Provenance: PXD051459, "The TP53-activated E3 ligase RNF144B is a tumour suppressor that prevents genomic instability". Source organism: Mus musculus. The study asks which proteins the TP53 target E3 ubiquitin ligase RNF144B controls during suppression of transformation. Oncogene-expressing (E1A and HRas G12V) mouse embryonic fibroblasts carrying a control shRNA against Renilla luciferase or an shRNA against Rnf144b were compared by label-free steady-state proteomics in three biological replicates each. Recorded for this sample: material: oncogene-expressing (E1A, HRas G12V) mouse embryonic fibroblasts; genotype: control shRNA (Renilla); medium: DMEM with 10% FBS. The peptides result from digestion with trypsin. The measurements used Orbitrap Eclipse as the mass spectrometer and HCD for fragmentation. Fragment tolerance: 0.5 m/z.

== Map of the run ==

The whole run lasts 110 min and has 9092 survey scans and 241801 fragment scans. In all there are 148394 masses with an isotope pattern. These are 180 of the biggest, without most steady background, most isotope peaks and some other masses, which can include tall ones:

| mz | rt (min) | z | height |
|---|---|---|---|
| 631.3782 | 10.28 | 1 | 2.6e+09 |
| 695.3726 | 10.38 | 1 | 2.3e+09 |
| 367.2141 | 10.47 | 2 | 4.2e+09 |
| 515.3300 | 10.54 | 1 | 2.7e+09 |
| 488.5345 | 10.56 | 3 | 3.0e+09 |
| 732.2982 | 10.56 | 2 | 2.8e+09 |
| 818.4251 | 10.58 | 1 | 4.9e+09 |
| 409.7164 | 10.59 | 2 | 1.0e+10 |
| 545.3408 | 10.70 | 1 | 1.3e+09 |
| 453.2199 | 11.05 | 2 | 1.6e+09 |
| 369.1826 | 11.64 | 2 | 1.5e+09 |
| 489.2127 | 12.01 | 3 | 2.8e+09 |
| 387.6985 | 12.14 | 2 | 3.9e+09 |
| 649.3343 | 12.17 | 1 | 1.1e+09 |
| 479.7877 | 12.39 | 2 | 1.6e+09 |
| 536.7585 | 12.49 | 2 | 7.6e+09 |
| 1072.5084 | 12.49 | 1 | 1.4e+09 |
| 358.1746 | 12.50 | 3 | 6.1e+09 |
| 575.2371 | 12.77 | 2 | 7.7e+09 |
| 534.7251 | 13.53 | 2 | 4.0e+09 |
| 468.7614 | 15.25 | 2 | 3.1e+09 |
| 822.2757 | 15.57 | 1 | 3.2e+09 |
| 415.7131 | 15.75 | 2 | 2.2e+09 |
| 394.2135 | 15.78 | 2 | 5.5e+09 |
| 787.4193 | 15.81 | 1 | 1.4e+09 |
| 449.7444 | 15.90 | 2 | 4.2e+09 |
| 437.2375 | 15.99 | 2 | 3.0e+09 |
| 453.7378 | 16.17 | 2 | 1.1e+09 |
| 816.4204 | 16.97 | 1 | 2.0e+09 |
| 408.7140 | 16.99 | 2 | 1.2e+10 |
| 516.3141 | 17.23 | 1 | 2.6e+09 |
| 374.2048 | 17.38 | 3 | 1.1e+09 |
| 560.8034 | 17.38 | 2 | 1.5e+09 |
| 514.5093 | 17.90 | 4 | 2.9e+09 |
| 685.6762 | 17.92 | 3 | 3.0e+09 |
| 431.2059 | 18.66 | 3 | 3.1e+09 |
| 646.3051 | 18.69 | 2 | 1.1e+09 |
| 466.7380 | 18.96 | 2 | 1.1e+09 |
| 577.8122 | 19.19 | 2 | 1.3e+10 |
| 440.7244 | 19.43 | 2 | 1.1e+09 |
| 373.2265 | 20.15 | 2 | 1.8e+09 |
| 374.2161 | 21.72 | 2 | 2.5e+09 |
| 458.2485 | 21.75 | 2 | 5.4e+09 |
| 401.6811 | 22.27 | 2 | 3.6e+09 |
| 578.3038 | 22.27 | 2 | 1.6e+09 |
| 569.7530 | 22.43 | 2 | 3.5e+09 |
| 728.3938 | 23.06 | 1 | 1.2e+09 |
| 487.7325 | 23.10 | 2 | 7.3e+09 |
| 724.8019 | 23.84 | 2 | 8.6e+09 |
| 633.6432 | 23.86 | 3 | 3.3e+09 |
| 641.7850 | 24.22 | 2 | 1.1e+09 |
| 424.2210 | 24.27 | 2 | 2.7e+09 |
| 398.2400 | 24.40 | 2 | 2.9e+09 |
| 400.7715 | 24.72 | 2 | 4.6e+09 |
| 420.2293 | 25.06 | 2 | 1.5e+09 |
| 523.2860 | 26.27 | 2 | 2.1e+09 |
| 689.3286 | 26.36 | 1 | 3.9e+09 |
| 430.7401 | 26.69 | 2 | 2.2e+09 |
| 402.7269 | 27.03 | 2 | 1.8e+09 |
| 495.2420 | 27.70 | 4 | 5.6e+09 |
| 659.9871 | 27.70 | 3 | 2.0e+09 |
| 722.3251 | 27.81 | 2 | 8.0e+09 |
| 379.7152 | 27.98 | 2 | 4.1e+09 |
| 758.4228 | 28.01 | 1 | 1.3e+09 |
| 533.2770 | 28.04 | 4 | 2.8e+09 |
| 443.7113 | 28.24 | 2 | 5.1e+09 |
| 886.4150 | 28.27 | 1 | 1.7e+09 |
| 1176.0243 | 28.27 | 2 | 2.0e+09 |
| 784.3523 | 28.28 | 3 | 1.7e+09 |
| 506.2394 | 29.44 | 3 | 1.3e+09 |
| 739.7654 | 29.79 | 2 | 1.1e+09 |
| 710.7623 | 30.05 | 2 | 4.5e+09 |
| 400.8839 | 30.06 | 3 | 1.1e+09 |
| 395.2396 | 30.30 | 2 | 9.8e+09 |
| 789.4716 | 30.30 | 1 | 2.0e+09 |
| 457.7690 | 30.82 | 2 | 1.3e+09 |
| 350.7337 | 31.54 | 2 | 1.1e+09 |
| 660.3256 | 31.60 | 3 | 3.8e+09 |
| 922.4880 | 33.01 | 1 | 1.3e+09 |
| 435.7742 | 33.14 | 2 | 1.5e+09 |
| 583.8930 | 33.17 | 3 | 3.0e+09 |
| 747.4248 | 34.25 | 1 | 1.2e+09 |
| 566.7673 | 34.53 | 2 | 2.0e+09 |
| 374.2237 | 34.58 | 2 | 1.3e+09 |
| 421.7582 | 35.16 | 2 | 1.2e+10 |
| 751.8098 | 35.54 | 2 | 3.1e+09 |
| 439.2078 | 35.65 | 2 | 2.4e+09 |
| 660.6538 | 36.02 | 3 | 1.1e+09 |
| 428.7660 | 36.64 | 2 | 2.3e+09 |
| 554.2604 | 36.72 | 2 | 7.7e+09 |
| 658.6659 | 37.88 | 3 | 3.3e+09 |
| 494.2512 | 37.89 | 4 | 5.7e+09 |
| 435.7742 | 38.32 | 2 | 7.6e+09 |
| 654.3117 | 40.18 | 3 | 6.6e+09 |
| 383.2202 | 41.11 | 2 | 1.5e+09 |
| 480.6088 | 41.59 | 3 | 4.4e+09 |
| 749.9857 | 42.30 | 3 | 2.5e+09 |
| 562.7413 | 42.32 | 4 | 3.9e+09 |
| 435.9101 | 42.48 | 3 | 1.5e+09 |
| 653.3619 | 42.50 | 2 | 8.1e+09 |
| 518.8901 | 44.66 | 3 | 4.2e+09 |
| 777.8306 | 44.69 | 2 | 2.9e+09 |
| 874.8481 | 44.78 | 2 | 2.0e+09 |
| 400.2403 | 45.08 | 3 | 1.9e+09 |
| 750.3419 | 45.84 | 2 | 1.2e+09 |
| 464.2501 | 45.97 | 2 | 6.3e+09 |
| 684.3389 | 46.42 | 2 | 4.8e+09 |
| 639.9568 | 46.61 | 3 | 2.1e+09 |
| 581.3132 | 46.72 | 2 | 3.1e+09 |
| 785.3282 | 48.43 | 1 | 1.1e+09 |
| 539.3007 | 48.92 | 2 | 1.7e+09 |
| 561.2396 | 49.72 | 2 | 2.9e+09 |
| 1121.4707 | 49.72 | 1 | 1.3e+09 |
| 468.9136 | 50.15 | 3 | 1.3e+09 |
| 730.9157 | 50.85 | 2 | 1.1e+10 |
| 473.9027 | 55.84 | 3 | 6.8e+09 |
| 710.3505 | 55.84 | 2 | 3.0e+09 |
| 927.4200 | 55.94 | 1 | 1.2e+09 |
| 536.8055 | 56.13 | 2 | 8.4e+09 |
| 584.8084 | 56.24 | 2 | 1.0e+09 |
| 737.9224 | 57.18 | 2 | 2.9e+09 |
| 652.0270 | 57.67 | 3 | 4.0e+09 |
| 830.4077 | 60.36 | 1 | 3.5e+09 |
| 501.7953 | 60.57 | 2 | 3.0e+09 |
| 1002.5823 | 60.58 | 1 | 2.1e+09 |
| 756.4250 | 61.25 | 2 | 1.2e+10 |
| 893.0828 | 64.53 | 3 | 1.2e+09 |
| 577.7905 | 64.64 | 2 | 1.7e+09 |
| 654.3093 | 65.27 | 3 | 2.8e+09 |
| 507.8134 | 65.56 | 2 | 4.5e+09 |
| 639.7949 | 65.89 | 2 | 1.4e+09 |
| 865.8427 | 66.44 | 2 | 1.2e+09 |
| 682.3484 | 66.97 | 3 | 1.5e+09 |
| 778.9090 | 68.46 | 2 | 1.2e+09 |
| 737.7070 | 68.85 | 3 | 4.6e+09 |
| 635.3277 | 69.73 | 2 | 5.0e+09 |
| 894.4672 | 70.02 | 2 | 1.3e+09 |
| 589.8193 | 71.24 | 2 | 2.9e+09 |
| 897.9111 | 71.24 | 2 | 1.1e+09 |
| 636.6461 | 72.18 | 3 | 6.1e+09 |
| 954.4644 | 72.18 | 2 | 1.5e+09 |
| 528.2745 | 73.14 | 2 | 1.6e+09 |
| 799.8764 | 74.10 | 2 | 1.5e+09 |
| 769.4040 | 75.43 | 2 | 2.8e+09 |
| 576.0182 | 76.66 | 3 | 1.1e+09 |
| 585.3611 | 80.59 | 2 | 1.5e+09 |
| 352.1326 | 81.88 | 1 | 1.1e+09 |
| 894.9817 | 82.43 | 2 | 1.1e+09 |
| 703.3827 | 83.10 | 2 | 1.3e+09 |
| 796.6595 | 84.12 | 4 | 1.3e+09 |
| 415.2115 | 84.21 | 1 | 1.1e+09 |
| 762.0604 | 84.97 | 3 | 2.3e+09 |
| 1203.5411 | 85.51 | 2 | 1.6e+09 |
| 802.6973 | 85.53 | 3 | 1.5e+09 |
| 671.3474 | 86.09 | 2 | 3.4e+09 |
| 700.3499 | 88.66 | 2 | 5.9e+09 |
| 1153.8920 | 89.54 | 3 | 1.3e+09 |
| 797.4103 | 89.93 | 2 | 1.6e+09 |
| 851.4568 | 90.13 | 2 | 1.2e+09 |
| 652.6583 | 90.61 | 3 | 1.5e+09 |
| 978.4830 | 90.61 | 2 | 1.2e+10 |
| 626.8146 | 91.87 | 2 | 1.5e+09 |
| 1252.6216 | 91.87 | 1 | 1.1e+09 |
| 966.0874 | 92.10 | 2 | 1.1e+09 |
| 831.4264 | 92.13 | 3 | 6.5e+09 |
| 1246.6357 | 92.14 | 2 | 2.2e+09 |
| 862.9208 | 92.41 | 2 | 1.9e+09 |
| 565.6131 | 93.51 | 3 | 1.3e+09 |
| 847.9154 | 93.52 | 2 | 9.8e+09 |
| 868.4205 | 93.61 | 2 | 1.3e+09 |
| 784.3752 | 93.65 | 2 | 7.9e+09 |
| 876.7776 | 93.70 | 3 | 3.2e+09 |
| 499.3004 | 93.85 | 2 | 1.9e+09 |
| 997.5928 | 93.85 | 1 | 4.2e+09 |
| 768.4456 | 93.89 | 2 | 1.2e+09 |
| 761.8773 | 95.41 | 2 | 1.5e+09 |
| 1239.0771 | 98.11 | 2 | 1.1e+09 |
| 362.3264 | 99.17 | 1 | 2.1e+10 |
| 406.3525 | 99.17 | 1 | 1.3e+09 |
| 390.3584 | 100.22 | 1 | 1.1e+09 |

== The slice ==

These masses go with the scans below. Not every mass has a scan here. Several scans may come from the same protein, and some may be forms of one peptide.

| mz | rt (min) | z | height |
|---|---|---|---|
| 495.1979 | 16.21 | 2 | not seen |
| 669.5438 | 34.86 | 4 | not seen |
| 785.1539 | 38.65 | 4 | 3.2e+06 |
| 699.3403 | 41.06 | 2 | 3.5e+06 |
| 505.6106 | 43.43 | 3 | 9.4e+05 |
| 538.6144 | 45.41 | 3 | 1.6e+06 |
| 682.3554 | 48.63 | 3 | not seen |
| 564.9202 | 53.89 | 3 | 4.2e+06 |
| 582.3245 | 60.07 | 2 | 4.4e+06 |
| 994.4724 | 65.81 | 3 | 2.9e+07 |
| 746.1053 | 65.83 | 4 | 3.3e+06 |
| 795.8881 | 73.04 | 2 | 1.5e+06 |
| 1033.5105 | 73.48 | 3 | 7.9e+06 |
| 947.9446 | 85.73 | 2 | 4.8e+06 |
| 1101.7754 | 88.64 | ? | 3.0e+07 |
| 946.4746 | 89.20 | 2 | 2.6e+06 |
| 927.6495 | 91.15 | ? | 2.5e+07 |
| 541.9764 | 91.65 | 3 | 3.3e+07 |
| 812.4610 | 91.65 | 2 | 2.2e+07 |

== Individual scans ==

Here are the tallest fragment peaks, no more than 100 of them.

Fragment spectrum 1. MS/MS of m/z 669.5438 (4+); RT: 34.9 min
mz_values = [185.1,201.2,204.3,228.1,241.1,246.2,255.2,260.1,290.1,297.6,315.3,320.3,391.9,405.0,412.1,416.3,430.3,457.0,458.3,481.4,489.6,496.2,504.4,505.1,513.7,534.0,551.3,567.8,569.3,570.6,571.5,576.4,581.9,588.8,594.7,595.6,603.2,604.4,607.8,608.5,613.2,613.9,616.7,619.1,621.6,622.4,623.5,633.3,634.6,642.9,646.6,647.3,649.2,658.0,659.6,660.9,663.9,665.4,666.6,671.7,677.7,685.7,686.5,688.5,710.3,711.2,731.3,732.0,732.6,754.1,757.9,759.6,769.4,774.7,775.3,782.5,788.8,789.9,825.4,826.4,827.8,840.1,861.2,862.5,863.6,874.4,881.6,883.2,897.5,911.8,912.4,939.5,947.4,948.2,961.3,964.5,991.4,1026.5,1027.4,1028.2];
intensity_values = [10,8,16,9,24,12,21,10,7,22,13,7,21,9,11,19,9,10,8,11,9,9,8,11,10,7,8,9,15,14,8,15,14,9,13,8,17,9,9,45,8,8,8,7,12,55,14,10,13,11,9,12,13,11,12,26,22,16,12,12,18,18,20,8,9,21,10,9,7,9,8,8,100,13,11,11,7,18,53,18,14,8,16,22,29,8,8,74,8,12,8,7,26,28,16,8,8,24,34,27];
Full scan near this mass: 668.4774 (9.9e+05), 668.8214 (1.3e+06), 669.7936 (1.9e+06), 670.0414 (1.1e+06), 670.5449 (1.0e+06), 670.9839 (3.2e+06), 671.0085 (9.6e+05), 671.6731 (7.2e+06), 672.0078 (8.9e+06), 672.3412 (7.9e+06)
Peak annotations:
| m/z | ion |
|---|---|
| 204.3 | y2 +GK |
| 416.3 | y4 +PD |
| 576.4 | y5 +C[+57.0215] |
| 825.4 | y14++ |
| 883.2 | y15++ +D |
| 1027.4 | y17++ +C[+57.0215]E |
| 315.3 | b3 +ASR |
| 412.1 | b4 +P |
| 622.4 | b6 +PI |
| 782.5 | b7 +C[+57.0215] |
| 391.9 | b7++ |
| 1026.5 | b9 +ED |
| 570.6 | b10++ +I |
| 619.1 | b11-H2O++ |
| 947.4 | y16++ or b16-H2O++ |
| 623.5 | b6 isotope |
What it could be:
#1 ASRPPIC[+57.0215]EDIDEC[+57.0215]RDPSTC[+57.0215]PDGK	99%

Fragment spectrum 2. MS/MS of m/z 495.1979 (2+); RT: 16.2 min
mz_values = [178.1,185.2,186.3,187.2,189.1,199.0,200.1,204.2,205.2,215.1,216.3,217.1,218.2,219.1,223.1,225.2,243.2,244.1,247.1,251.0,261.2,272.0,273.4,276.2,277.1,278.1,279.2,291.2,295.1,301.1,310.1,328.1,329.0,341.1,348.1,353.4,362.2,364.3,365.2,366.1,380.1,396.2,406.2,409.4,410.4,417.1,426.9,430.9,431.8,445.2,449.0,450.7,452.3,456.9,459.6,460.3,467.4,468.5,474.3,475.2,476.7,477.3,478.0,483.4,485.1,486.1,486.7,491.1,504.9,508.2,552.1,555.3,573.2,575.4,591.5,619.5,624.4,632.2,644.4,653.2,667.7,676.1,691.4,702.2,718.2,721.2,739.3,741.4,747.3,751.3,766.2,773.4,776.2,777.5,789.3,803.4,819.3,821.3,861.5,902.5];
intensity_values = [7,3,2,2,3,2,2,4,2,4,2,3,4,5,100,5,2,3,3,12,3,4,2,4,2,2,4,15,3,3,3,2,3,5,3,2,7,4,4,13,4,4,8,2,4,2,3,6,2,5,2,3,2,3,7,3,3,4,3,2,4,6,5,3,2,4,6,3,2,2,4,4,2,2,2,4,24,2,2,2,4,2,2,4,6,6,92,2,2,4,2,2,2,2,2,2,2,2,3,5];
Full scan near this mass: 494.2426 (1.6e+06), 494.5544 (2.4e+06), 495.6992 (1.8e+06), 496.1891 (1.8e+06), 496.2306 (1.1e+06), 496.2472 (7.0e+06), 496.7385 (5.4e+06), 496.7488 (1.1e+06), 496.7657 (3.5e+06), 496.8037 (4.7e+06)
Peak annotations:
| m/z | ion |
|---|---|
| 204.2 | y2 +GK |
| 291.2 | y3 +S |
| 624.4 | y6 +MSD |
| 739.3 | y7 +D |
| 251.0 | b2 +SY |
| 366.1 | b3 +D |
| 348.1 | b3-H2O |
| 223.1 | a2 |
What it could be:
#1 SYDMSDSGK	99%

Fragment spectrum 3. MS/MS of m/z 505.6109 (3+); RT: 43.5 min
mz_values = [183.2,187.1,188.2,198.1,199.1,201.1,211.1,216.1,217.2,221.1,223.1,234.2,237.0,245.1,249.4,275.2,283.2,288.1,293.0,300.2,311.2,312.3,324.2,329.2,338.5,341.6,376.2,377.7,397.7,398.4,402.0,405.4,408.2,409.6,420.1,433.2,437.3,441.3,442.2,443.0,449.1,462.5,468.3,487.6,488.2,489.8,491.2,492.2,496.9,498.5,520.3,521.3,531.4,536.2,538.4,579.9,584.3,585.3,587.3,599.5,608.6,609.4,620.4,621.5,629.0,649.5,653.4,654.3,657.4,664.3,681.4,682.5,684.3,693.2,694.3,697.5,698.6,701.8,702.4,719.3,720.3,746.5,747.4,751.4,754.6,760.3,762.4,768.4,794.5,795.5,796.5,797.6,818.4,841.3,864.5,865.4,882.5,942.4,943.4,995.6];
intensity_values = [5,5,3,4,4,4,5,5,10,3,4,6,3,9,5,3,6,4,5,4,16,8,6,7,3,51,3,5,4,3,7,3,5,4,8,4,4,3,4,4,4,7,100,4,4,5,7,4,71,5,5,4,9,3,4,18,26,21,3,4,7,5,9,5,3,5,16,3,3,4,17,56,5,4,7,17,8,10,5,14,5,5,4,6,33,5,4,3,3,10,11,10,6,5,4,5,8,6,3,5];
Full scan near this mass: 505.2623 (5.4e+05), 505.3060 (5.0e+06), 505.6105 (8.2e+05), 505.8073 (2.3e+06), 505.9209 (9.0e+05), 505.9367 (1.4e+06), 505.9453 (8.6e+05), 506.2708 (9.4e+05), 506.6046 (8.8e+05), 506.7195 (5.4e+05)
Peak annotations:
| m/z | ion |
|---|---|
| 234.2 | y2 +SK |
| 420.1 | y4 +AD |
| 491.2 | y5 +A |
| 620.4 | y6 +E |
| 719.3 | y7 +V |
| 818.4 | y8 +V |
| 584.3 | b5 |
| 697.5 | b6 +L |
| 796.5 | b7 +V |
| 217.2 | y2-NH3 |
| 698.6 | b6 isotope |
| 720.3 | y7 isotope |
What it could be:
#1 RLAQDLVVEAADSK	95%

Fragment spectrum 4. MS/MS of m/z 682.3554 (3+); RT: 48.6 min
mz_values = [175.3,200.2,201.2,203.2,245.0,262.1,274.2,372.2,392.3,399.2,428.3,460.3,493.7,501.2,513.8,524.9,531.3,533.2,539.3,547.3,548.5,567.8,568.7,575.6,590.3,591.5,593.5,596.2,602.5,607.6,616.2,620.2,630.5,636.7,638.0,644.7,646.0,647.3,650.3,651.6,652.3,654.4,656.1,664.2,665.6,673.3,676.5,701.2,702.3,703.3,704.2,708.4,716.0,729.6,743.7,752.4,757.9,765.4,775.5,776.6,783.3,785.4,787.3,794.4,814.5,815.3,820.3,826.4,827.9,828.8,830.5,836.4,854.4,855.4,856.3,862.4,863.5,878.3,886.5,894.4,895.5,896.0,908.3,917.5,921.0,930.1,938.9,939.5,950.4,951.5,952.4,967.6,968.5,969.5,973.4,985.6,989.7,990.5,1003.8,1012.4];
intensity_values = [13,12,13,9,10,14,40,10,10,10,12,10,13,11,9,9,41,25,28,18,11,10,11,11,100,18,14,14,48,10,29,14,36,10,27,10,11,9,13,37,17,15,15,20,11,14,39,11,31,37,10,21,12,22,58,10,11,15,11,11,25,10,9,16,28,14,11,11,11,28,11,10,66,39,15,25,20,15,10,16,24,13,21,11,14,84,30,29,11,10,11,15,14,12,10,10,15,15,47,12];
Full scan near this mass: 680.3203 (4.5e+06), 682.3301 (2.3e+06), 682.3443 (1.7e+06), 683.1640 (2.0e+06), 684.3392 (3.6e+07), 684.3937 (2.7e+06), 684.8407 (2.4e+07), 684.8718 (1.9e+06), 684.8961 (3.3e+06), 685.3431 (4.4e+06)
Peak annotations:
| m/z | ion |
|---|---|
| 262.1 | y2 +DK |
| 399.2 | y3 +H |
| 775.5 | y6 +TQF |
| 862.4 | y7 +S |
| 654.4 | b6 |
| 783.3 | b7 +E |
| 854.4 | b8 +A |
| 967.6 | b9 +I |
| 765.4 | b7-H2O |
| 836.4 | b8-H2O |
| 539.3 | b5 or y9++ |
| 855.4 | b8 isotope |
What it could be:
#1 RAVVLDEAISQSTQFHDK isolated at M+1	98%

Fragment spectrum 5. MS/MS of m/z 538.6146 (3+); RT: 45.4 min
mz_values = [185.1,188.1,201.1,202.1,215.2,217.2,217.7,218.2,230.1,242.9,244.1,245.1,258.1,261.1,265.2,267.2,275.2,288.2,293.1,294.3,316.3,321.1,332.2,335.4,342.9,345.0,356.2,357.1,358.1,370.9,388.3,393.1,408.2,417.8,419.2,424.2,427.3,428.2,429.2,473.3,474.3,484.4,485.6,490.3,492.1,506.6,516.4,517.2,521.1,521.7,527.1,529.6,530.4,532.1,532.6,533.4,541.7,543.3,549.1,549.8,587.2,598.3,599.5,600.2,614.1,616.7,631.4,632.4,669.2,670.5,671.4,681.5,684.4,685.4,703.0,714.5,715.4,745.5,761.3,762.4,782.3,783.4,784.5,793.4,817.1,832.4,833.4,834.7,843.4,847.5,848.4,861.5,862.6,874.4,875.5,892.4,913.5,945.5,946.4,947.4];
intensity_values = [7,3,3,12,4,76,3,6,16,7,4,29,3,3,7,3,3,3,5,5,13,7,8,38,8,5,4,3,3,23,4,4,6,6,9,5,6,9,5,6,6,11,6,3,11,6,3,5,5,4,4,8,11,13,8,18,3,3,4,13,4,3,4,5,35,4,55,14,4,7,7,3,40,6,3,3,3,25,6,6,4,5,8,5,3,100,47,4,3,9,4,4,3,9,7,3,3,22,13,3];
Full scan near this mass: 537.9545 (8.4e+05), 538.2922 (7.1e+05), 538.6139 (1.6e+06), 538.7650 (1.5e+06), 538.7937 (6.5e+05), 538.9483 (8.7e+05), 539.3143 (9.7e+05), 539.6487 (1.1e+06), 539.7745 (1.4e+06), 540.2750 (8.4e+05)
Peak annotations:
| m/z | ion |
|---|---|
| 275.2 | y2 +QK |
| 388.3 | y3 +L |
| 761.3 | y6 +EDE |
| 874.4 | y7 +L |
| 945.5 | y8 +A |
| 532.1 | b4 |
| 335.4 | b5++ +H |
| 370.9 | b6++ +A |
| 492.1 | b8++ +LE |
| 614.1 | b10++ +DE |
| 946.4 | y8 isotope |
What it could be:
#1 REVFHALEDELQK	99%

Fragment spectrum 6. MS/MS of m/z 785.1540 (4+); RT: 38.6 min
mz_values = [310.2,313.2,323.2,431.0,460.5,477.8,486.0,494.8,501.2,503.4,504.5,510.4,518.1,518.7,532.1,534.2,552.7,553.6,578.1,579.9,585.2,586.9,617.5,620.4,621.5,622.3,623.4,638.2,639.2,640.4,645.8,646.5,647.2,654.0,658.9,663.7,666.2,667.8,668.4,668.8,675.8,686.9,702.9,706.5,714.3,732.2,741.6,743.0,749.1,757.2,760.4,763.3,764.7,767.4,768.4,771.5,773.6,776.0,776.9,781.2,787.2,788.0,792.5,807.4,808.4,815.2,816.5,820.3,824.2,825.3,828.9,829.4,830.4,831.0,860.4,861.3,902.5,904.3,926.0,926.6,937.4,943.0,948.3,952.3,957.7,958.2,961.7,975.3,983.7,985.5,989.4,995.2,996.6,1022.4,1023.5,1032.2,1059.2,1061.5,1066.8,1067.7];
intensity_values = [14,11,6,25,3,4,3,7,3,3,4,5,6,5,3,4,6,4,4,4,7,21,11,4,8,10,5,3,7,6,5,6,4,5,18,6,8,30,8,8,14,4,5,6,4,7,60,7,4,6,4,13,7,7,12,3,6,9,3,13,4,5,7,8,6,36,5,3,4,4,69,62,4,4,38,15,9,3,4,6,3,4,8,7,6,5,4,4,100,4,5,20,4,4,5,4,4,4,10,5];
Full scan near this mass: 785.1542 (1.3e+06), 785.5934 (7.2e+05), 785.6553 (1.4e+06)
Peak annotations:
| m/z | ion |
|---|---|
| 666.2 | y6 |
| 763.3 | y7 +P |
| 860.4 | y8 +P |
| 431.0 | y8++ |
| 586.9 | y11++ +PSK |
| 741.6 | y14++ +PPD |
| 902.5 | y17++ +PPQ |
| 617.5 | b12++ |
| 667.8 | b13++ +T |
| 828.9 | b16++ +PPQ |
| 983.7 | b19++ +PPD |
| 1066.8 | b21-H2O++ |
| 861.3 | y8 isotope |
What it could be:
#1 GRRPTTPAPTPTTPPQPPDPSKPPPGPMQH	99%

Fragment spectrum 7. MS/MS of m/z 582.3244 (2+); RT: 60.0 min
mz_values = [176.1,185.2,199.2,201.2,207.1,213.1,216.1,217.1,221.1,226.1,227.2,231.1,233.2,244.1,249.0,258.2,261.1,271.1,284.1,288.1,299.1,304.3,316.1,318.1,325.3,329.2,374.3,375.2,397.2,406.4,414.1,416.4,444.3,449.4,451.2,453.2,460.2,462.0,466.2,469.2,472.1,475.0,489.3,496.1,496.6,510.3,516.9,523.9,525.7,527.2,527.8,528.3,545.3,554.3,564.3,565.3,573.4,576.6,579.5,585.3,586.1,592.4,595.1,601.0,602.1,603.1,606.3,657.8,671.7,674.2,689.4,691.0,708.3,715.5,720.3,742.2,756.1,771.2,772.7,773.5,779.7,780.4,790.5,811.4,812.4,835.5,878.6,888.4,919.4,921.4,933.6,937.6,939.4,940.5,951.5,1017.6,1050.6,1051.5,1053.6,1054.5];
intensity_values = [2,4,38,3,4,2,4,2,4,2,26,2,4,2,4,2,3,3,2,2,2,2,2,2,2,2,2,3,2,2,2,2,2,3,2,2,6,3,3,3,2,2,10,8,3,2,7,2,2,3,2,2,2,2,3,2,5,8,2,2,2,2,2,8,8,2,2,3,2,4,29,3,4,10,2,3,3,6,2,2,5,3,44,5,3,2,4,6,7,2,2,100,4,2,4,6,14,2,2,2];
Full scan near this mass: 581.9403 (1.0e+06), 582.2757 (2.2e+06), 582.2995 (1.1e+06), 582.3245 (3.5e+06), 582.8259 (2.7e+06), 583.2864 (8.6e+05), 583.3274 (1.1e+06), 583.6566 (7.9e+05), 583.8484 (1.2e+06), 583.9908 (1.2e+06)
Peak annotations:
| m/z | ion |
|---|---|
| 375.2 | y3 +AER |
| 489.3 | y4 +N |
| 689.4 | y6 +SL |
| 790.5 | y7 +T |
| 937.6 | y8 +F |
| 1050.6 | y9 +L |
| 227.2 | b2 +IL |
| 374.3 | b3 +F |
| 919.4 | y8-H2O |
| 199.2 | a2 |
| 1051.5 | y9 isotope |
What it could be:
#1 ILFTSLNAER	99%

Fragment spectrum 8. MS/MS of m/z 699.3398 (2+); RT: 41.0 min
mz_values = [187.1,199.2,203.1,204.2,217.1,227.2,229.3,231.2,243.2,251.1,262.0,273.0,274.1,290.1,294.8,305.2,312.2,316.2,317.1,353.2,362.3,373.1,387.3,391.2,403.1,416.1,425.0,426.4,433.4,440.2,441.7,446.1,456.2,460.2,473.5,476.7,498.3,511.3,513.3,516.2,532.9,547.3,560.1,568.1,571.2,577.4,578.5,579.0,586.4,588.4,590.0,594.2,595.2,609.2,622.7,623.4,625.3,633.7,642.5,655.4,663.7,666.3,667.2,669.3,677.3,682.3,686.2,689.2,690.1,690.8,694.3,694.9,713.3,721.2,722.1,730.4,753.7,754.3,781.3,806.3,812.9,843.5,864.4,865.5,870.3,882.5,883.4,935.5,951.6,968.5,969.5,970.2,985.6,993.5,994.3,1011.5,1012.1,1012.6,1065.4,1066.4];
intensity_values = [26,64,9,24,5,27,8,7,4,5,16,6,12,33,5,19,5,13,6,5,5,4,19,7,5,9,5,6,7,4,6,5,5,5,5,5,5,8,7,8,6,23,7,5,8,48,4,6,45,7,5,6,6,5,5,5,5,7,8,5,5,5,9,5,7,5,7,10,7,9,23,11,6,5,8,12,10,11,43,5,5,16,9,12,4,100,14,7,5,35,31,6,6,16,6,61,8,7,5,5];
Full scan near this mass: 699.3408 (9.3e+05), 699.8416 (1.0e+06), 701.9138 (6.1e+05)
Peak annotations:
| m/z | ion |
|---|---|
| 204.2 | y2 +GK |
| 305.2 | y3 +T |
| 547.3 | y5 +NQ |
| 694.3 | y6 +F |
| 781.3 | y7 +S |
| 882.5 | y8 +T |
| 1011.5 | y9 +E |
| 586.4 | y10++ +C[+57.0215] |
| 227.2 | b2 +LL |
| 387.3 | b3 +C[+57.0215] |
| 516.2 | b4 +E |
| 187.1 | y2-NH3 |
| 864.4 | y8-H2O |
| 993.5 | y9-H2O |
| 577.4 | y10-H2O++ |
| 498.3 | b4-H2O |
| 199.2 | a2 |
| 883.4 | y8 isotope |
| 994.3 | y9-H2O isotope |
What it could be:
#1 LLC[+57.0215]ETSFNQTGK	99%

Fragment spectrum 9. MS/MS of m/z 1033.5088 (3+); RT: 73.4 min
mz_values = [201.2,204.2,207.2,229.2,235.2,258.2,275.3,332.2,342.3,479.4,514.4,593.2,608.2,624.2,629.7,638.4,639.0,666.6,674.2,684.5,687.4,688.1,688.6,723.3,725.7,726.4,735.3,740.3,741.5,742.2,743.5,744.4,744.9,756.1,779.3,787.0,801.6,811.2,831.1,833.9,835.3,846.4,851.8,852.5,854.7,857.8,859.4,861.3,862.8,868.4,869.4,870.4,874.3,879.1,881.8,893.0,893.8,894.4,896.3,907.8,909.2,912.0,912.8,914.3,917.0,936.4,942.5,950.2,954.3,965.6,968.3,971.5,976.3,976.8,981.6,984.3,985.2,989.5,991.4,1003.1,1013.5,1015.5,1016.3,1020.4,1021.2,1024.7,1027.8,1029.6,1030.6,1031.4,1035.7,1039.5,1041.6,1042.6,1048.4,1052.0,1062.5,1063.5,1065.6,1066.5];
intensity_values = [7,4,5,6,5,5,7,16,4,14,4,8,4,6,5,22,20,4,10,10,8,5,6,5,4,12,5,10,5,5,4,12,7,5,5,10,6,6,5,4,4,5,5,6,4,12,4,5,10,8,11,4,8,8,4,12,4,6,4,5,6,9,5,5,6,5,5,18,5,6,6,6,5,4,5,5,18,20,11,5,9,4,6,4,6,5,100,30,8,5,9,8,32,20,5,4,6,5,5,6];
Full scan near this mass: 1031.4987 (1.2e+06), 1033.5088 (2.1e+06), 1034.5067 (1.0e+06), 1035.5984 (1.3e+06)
Peak annotations:
| m/z | ion |
|---|---|
| 332.2 | y3 +GQK |
| 479.4 | y4 +F |
| 740.3 | y6 +FN |
| 869.4 | y7 +E |
| 1039.5 | y9 +AV |
| 862.8 | y14++ |
| 912.0 | y15++ +V |
| 857.8 | y21+++ |
| 229.2 | b2 +EV |
| 684.5 | b6 |
| 894.4 | b8 +PL |
| 1041.6 | b9 +F |
| 638.4 | b11++ +PH |
| 744.4 | b13++ +VL |
| 893.0 | b15++ +C[+57.0215]H |
| 950.2 | b16++ +N |
| 787.0 | b20+++ |
| 201.2 | a2 |
| 741.5 | y6 isotope |
| 870.4 | y7 isotope |
| 1042.6 | b9 isotope |
What it could be:
#1 EVLADRPLFPHVLC[+57.0215]HNC[+57.0215]AVEFNFGQK isolated at M+1	65%
#2 EVLADRPLFPHVLC[+57.0215]HN[+0.9840]C[+57.0215]AVEFNFGQK	20%

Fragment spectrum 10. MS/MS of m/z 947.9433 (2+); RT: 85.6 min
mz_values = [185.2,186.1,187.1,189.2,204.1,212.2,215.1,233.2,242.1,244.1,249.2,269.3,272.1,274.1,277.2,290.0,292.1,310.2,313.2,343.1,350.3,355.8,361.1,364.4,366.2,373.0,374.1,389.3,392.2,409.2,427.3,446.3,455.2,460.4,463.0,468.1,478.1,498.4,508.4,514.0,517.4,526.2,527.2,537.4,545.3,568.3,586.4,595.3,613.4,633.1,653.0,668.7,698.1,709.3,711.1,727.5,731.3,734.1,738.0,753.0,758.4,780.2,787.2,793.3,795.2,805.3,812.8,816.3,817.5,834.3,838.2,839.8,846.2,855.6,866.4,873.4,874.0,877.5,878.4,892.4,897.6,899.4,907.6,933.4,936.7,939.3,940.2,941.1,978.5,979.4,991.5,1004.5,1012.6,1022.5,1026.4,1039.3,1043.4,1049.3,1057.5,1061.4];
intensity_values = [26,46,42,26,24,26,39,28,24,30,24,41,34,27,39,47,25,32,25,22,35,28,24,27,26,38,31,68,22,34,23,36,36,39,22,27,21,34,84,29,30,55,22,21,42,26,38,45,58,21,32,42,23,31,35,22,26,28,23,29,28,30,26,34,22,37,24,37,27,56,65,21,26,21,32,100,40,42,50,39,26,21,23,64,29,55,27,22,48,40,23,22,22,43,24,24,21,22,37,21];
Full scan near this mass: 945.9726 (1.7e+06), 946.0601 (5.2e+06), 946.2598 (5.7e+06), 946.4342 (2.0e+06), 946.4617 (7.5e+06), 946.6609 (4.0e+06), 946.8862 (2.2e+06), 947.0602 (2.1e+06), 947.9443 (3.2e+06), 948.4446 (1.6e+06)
Peak annotations:
| m/z | ion |
|---|---|
| 189.2 | y2 +VA |
| 478.1 | y5 +SSD |
| 838.2 | y8 +FNV |
| 1022.5 | y10 +PS |
| 212.2 | b3 +GGP |
| 269.3 | b4 +G |
| 427.3 | b6 +SA |
| 526.2 | b7 +V |
| 613.4 | b8 +S |
| 873.4 | b10 +PY |
| 1057.5 | b12 +PS |
| 1004.5 | y10-H2O |
| 409.2 | b6-H2O |
| 595.3 | b8-H2O |
| 939.3 | parent-H2O++ |
| 527.2 | b7 isotope |
What it could be:
#1 GGPGSAVSPYPSFNVSSDVA	99%

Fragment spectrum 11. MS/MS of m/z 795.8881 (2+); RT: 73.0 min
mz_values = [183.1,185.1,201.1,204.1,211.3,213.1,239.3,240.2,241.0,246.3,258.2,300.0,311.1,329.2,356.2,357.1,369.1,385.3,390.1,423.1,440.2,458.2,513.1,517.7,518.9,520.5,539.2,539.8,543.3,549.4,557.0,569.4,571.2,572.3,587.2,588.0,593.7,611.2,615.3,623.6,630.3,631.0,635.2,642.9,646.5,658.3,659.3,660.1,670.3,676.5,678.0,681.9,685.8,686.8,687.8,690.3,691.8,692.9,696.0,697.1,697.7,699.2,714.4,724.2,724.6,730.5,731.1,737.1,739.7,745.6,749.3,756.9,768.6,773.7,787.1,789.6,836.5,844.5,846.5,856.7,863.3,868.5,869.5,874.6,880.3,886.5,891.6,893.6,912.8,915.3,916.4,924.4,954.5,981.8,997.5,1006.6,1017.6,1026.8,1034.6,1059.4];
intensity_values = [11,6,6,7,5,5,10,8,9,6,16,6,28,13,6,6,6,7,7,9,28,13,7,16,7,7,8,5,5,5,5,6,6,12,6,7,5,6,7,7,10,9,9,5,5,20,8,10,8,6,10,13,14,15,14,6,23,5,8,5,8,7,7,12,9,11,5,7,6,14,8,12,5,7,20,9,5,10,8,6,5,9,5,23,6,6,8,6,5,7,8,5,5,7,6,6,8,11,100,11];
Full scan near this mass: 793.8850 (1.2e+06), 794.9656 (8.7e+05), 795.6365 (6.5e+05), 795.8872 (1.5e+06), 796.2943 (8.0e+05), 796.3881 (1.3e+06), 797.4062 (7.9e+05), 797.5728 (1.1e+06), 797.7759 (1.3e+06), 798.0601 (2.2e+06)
Peak annotations:
| m/z | ion |
|---|---|
| 246.3 | y2 +VK |
| 630.3 | y6 |
| 745.6 | y7 +D |
| 874.6 | y8 +E |
| 1034.6 | y9 +C[+57.0215] |
| 696.0 | y12++ +QEV |
| 201.1 | b2 +EA |
| 329.2 | b3 +Q |
| 458.2 | b4 +E |
| 846.5 | b7 +VC[+57.0215]E |
| 1017.6 | y9-NH3 |
| 183.1 | b2-H2O |
| 311.1 | b3-H2O |
| 440.2 | b4-H2O |
| 539.2 | b5-H2O |
| 787.1 | parent-H2O++ |
What it could be:
#1 EAQEVC[+57.0215]EDLSALVK	99%

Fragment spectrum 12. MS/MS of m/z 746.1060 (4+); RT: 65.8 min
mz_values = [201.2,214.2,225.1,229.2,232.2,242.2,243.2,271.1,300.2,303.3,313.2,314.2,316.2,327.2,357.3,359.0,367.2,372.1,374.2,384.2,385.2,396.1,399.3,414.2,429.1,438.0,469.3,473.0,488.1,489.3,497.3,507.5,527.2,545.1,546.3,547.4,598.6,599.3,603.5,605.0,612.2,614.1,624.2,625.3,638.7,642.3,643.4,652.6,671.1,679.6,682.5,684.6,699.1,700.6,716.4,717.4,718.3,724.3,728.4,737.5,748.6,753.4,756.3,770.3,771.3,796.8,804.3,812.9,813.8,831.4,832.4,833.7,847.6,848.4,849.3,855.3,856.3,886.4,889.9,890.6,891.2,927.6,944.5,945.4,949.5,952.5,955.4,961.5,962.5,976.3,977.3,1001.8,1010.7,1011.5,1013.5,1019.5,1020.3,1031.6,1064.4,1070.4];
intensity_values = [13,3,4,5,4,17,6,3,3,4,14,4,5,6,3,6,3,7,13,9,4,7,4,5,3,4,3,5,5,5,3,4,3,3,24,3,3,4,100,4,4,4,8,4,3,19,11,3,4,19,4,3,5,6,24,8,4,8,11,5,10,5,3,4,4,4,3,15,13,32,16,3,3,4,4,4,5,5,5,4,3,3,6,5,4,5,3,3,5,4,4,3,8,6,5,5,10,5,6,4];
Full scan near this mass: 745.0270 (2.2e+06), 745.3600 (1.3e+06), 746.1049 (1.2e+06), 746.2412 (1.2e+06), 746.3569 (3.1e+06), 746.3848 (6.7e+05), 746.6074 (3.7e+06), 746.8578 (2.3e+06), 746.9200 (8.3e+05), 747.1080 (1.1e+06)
Peak annotations:
| m/z | ion |
|---|---|
| 232.2 | y2 +GR |
| 303.3 | y3 +A |
| 374.2 | y4 +A |
| 489.3 | y5 +D |
| 546.3 | y6 +G |
| 603.5 | y7 +G |
| 716.4 | y8 +L |
| 831.4 | y9 +D |
| 944.5 | y10 +L |
| 1031.6 | y11 +S |
| 679.6 | y15++ |
| 242.2 | b2 +LQ |
| 313.2 | b3 +A |
| 384.2 | b4 +A |
| 497.3 | b5 +L |
| 748.6 | b15++ |
| 812.9 | b16++ +E |
| 1013.5 | y11-H2O |
| 225.1 | b2-NH3 |
| 367.2 | b4-NH3 |
| 1010.7 | b21-H2O++ |
| 547.4 | y6 isotope |
| 717.4 | y8 isotope |
| 832.4 | y9 isotope |
What it could be:
#1 LQAALDNEAGGRPAMEPGN[+0.9840]GSLDLGGDAAGR	90%

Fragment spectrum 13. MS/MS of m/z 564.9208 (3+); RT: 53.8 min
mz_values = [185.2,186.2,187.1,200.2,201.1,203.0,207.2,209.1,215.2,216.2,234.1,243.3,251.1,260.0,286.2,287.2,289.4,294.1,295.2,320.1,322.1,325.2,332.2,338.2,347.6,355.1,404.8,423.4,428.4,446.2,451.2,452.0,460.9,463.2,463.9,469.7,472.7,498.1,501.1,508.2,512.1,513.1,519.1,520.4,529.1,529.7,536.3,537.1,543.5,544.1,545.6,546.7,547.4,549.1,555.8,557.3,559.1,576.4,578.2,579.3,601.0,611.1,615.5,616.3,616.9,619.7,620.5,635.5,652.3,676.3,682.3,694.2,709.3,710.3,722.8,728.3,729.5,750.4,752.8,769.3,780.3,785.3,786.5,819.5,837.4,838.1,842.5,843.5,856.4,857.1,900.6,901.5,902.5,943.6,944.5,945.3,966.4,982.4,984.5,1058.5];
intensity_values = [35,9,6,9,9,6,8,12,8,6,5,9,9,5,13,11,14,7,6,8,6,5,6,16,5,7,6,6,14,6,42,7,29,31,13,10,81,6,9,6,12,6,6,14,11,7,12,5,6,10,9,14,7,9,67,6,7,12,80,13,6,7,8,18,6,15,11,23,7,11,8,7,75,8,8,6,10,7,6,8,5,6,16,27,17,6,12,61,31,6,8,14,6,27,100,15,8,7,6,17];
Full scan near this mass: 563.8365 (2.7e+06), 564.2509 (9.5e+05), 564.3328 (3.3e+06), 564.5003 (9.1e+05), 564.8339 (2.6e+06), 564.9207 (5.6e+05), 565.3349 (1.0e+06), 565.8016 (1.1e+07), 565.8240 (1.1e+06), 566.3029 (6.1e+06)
Peak annotations:
| m/z | ion |
|---|---|
| 463.2 | y3 +QC[+57.0215]R |
| 578.2 | y4 +D |
| 709.3 | y5 +M |
| 856.4 | y6 +F |
| 1058.5 | y8 +N[+0.9840]S |
| 529.7 | y8++ |
| 209.1 | b2 +HA |
| 338.2 | b3 +E |
| 451.2 | b4 +L |
| 635.5 | b6 +IA |
| 750.4 | b7 +N[+0.9840] |
| 837.4 | b8 +S |
| 984.5 | b9 +F |
| 446.2 | y3-NH3 |
| 320.1 | b3-H2O |
| 819.5 | b8-H2O |
| 452.0 | b4 isotope |
| 579.3 | y4 isotope |
| 710.3 | y5 isotope |
What it could be:
#1 HAELIAN[+0.9840]SFMDQC[+57.0215]R	98%

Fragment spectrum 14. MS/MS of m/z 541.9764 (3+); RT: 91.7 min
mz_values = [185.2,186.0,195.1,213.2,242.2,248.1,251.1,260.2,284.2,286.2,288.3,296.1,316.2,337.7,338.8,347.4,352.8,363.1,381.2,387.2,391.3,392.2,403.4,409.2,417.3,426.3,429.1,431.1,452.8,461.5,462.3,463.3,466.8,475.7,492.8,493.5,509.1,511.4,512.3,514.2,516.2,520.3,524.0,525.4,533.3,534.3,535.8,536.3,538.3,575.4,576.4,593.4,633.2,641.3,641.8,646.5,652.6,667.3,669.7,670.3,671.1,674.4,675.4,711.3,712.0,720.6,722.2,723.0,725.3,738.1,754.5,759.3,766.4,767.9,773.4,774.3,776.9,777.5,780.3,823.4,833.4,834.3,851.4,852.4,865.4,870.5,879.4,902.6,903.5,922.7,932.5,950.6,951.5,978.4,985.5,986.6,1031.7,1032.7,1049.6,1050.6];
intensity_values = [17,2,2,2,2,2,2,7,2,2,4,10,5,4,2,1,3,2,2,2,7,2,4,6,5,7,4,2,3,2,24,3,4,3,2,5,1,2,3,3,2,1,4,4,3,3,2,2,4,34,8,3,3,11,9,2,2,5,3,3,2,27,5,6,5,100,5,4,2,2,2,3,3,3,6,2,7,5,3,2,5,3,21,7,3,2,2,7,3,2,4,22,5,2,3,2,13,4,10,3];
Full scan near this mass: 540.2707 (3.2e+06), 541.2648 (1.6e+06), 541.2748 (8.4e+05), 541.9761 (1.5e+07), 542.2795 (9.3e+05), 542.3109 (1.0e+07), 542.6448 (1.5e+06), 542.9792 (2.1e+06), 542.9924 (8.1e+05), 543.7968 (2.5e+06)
Peak annotations:
| m/z | ion |
|---|---|
| 260.2 | y2 +LK |
| 391.3 | y3 +M |
| 462.3 | y4 +A |
| 575.4 | y5 +L |
| 674.4 | y6 +V |
| 773.4 | y7 +V |
| 902.6 | y8 +E |
| 1031.7 | y9 +E |
| 641.3 | y11++ +HL |
| 720.6 | y13++ +TG |
| 185.2 | b2 +AL |
| 593.4 | b6 |
| 851.4 | b8 +EE |
| 426.3 | b8++ |
| 950.6 | b9 +V |
| 1049.6 | b10 +V |
| 932.5 | b9-H2O |
| 392.2 | y3 isotope |
| 463.3 | y4 isotope |
| 576.4 | y5 isotope |
| 675.4 | y6 isotope |
| 774.3 | y7 isotope |
| 852.4 | b8 isotope |
| 903.5 | y8 isotope |
| 951.5 | b9 isotope |
| 1032.7 | y9 isotope |
| 1050.6 | b10 isotope |
What it could be:
#1 ALTGHLEEVVLAMLK	99%

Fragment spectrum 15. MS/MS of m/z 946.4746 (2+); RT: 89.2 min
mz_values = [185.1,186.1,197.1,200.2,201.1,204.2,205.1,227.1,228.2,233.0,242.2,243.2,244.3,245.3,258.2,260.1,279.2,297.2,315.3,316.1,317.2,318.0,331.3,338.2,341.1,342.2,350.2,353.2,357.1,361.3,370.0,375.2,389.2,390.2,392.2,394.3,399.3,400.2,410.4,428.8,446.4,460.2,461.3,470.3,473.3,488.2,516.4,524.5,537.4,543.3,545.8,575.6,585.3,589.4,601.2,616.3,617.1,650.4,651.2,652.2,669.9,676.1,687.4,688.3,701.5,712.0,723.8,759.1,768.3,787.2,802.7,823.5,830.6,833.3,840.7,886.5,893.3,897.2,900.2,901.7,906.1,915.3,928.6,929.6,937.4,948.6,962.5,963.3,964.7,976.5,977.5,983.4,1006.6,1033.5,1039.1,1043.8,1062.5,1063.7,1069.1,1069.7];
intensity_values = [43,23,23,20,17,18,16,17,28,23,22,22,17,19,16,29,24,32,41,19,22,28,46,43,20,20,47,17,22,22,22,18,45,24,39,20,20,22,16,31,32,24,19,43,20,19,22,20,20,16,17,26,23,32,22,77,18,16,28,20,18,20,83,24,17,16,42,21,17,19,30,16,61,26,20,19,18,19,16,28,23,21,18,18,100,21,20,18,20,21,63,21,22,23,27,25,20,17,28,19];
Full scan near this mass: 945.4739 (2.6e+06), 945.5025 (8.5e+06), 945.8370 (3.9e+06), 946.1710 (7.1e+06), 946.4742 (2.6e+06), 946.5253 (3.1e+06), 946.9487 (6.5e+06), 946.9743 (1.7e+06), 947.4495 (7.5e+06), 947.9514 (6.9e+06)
Peak annotations:
| m/z | ion |
|---|---|
| 830.6 | y8 |
| 977.5 | y9 +F |
| 723.8 | y13++ |
| 228.2 | b2 +QV |
| 315.3 | b3 +S |
| 446.4 | b4 +M |
| 543.3 | b5 +P |
| 802.7 | b7 +C[+57.0215]V |
| 1062.5 | b9 +LF |
| 297.2 | b3-H2O |
| 200.2 | a2 |
| 937.4 | parent-H2O++ |
What it could be:
#1 QVSMPC[+57.0215]VLFAASPSELR	98%

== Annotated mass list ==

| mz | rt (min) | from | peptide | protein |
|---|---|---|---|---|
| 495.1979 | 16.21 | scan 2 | SYDMSDSGK | Pfkp |
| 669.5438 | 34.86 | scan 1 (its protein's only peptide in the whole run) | ASRPPIC[+57.0215]EDIDEC[+57.0215]RDPSTC[+57.0215]PDGK | Ltbp3 (rests on one peptide) |
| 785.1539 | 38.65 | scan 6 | GRRPTTPAPTPTTPPQPPDPSKPPPGPMQH | Ppp1r11 |
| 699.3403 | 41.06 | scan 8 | LLC[+57.0215]ETSFNQTGK | Nup85 |
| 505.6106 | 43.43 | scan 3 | RLAQDLVVEAADSK | Dst |
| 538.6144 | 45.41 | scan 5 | REVFHALEDELQK | Dst |
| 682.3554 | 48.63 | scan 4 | RAVVLDEAISQSTQFHDK isolated at M+1 | Dst |
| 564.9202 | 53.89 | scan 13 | HAELIAN[+0.9840]SFMDQC[+57.0215]R | Atxn10 |
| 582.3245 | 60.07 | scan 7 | ILFTSLNAER | Atxn10 |
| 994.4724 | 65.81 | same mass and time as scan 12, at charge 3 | LQAALDNEAGGRPAMEPGN[+0.9840]GSLDLGGDAAGR | Hnrnpu |
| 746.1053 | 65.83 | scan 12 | LQAALDNEAGGRPAMEPGN[+0.9840]GSLDLGGDAAGR | Hnrnpu |
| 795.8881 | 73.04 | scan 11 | EAQEVC[+57.0215]EDLSALVK | Dst |
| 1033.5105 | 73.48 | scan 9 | EVLADRPLFPHVLC[+57.0215]HNC[+57.0215]AVEFNFGQK isolated at M+1 (uncertain) | Hnrnpu |
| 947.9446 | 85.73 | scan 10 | GGPGSAVSPYPSFNVSSDVA | Anxa1 |
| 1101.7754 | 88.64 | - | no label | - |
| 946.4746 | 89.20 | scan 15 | QVSMPC[+57.0215]VLFAASPSELR | RtcA |
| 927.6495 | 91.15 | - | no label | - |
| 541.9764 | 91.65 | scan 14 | ALTGHLEEVVLAMLK | Anxa1 |
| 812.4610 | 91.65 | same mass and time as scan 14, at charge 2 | ALTGHLEEVVLAMLK | Anxa1 |

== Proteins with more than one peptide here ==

- Scans 3, 4, 5 and 11: 4 peptides of Dystonin (Dst, Q91ZU6). These scans cover residues 1225-1237, 4726-4739, 5054-5067 and 5858-5875 of its 7393 residues.
- Scans 7 and 13: 2 peptides of Ataxin-10 (Atxn10, P28658). These scans cover residues 180-189 and 271-284 of its 475 residues.
- Scans 9 and 12: 2 peptides of Heterogeneous nuclear ribonucleoprotein U (Hnrnpu, Q8VEK3). These scans cover residues 38-68 and 413-438 of its 800 residues.
- Scans 10 and 14: 2 peptides of Annexin A1 (Anxa1, P10107). These scans cover residues 30-49 and 99-113 of its 346 residues.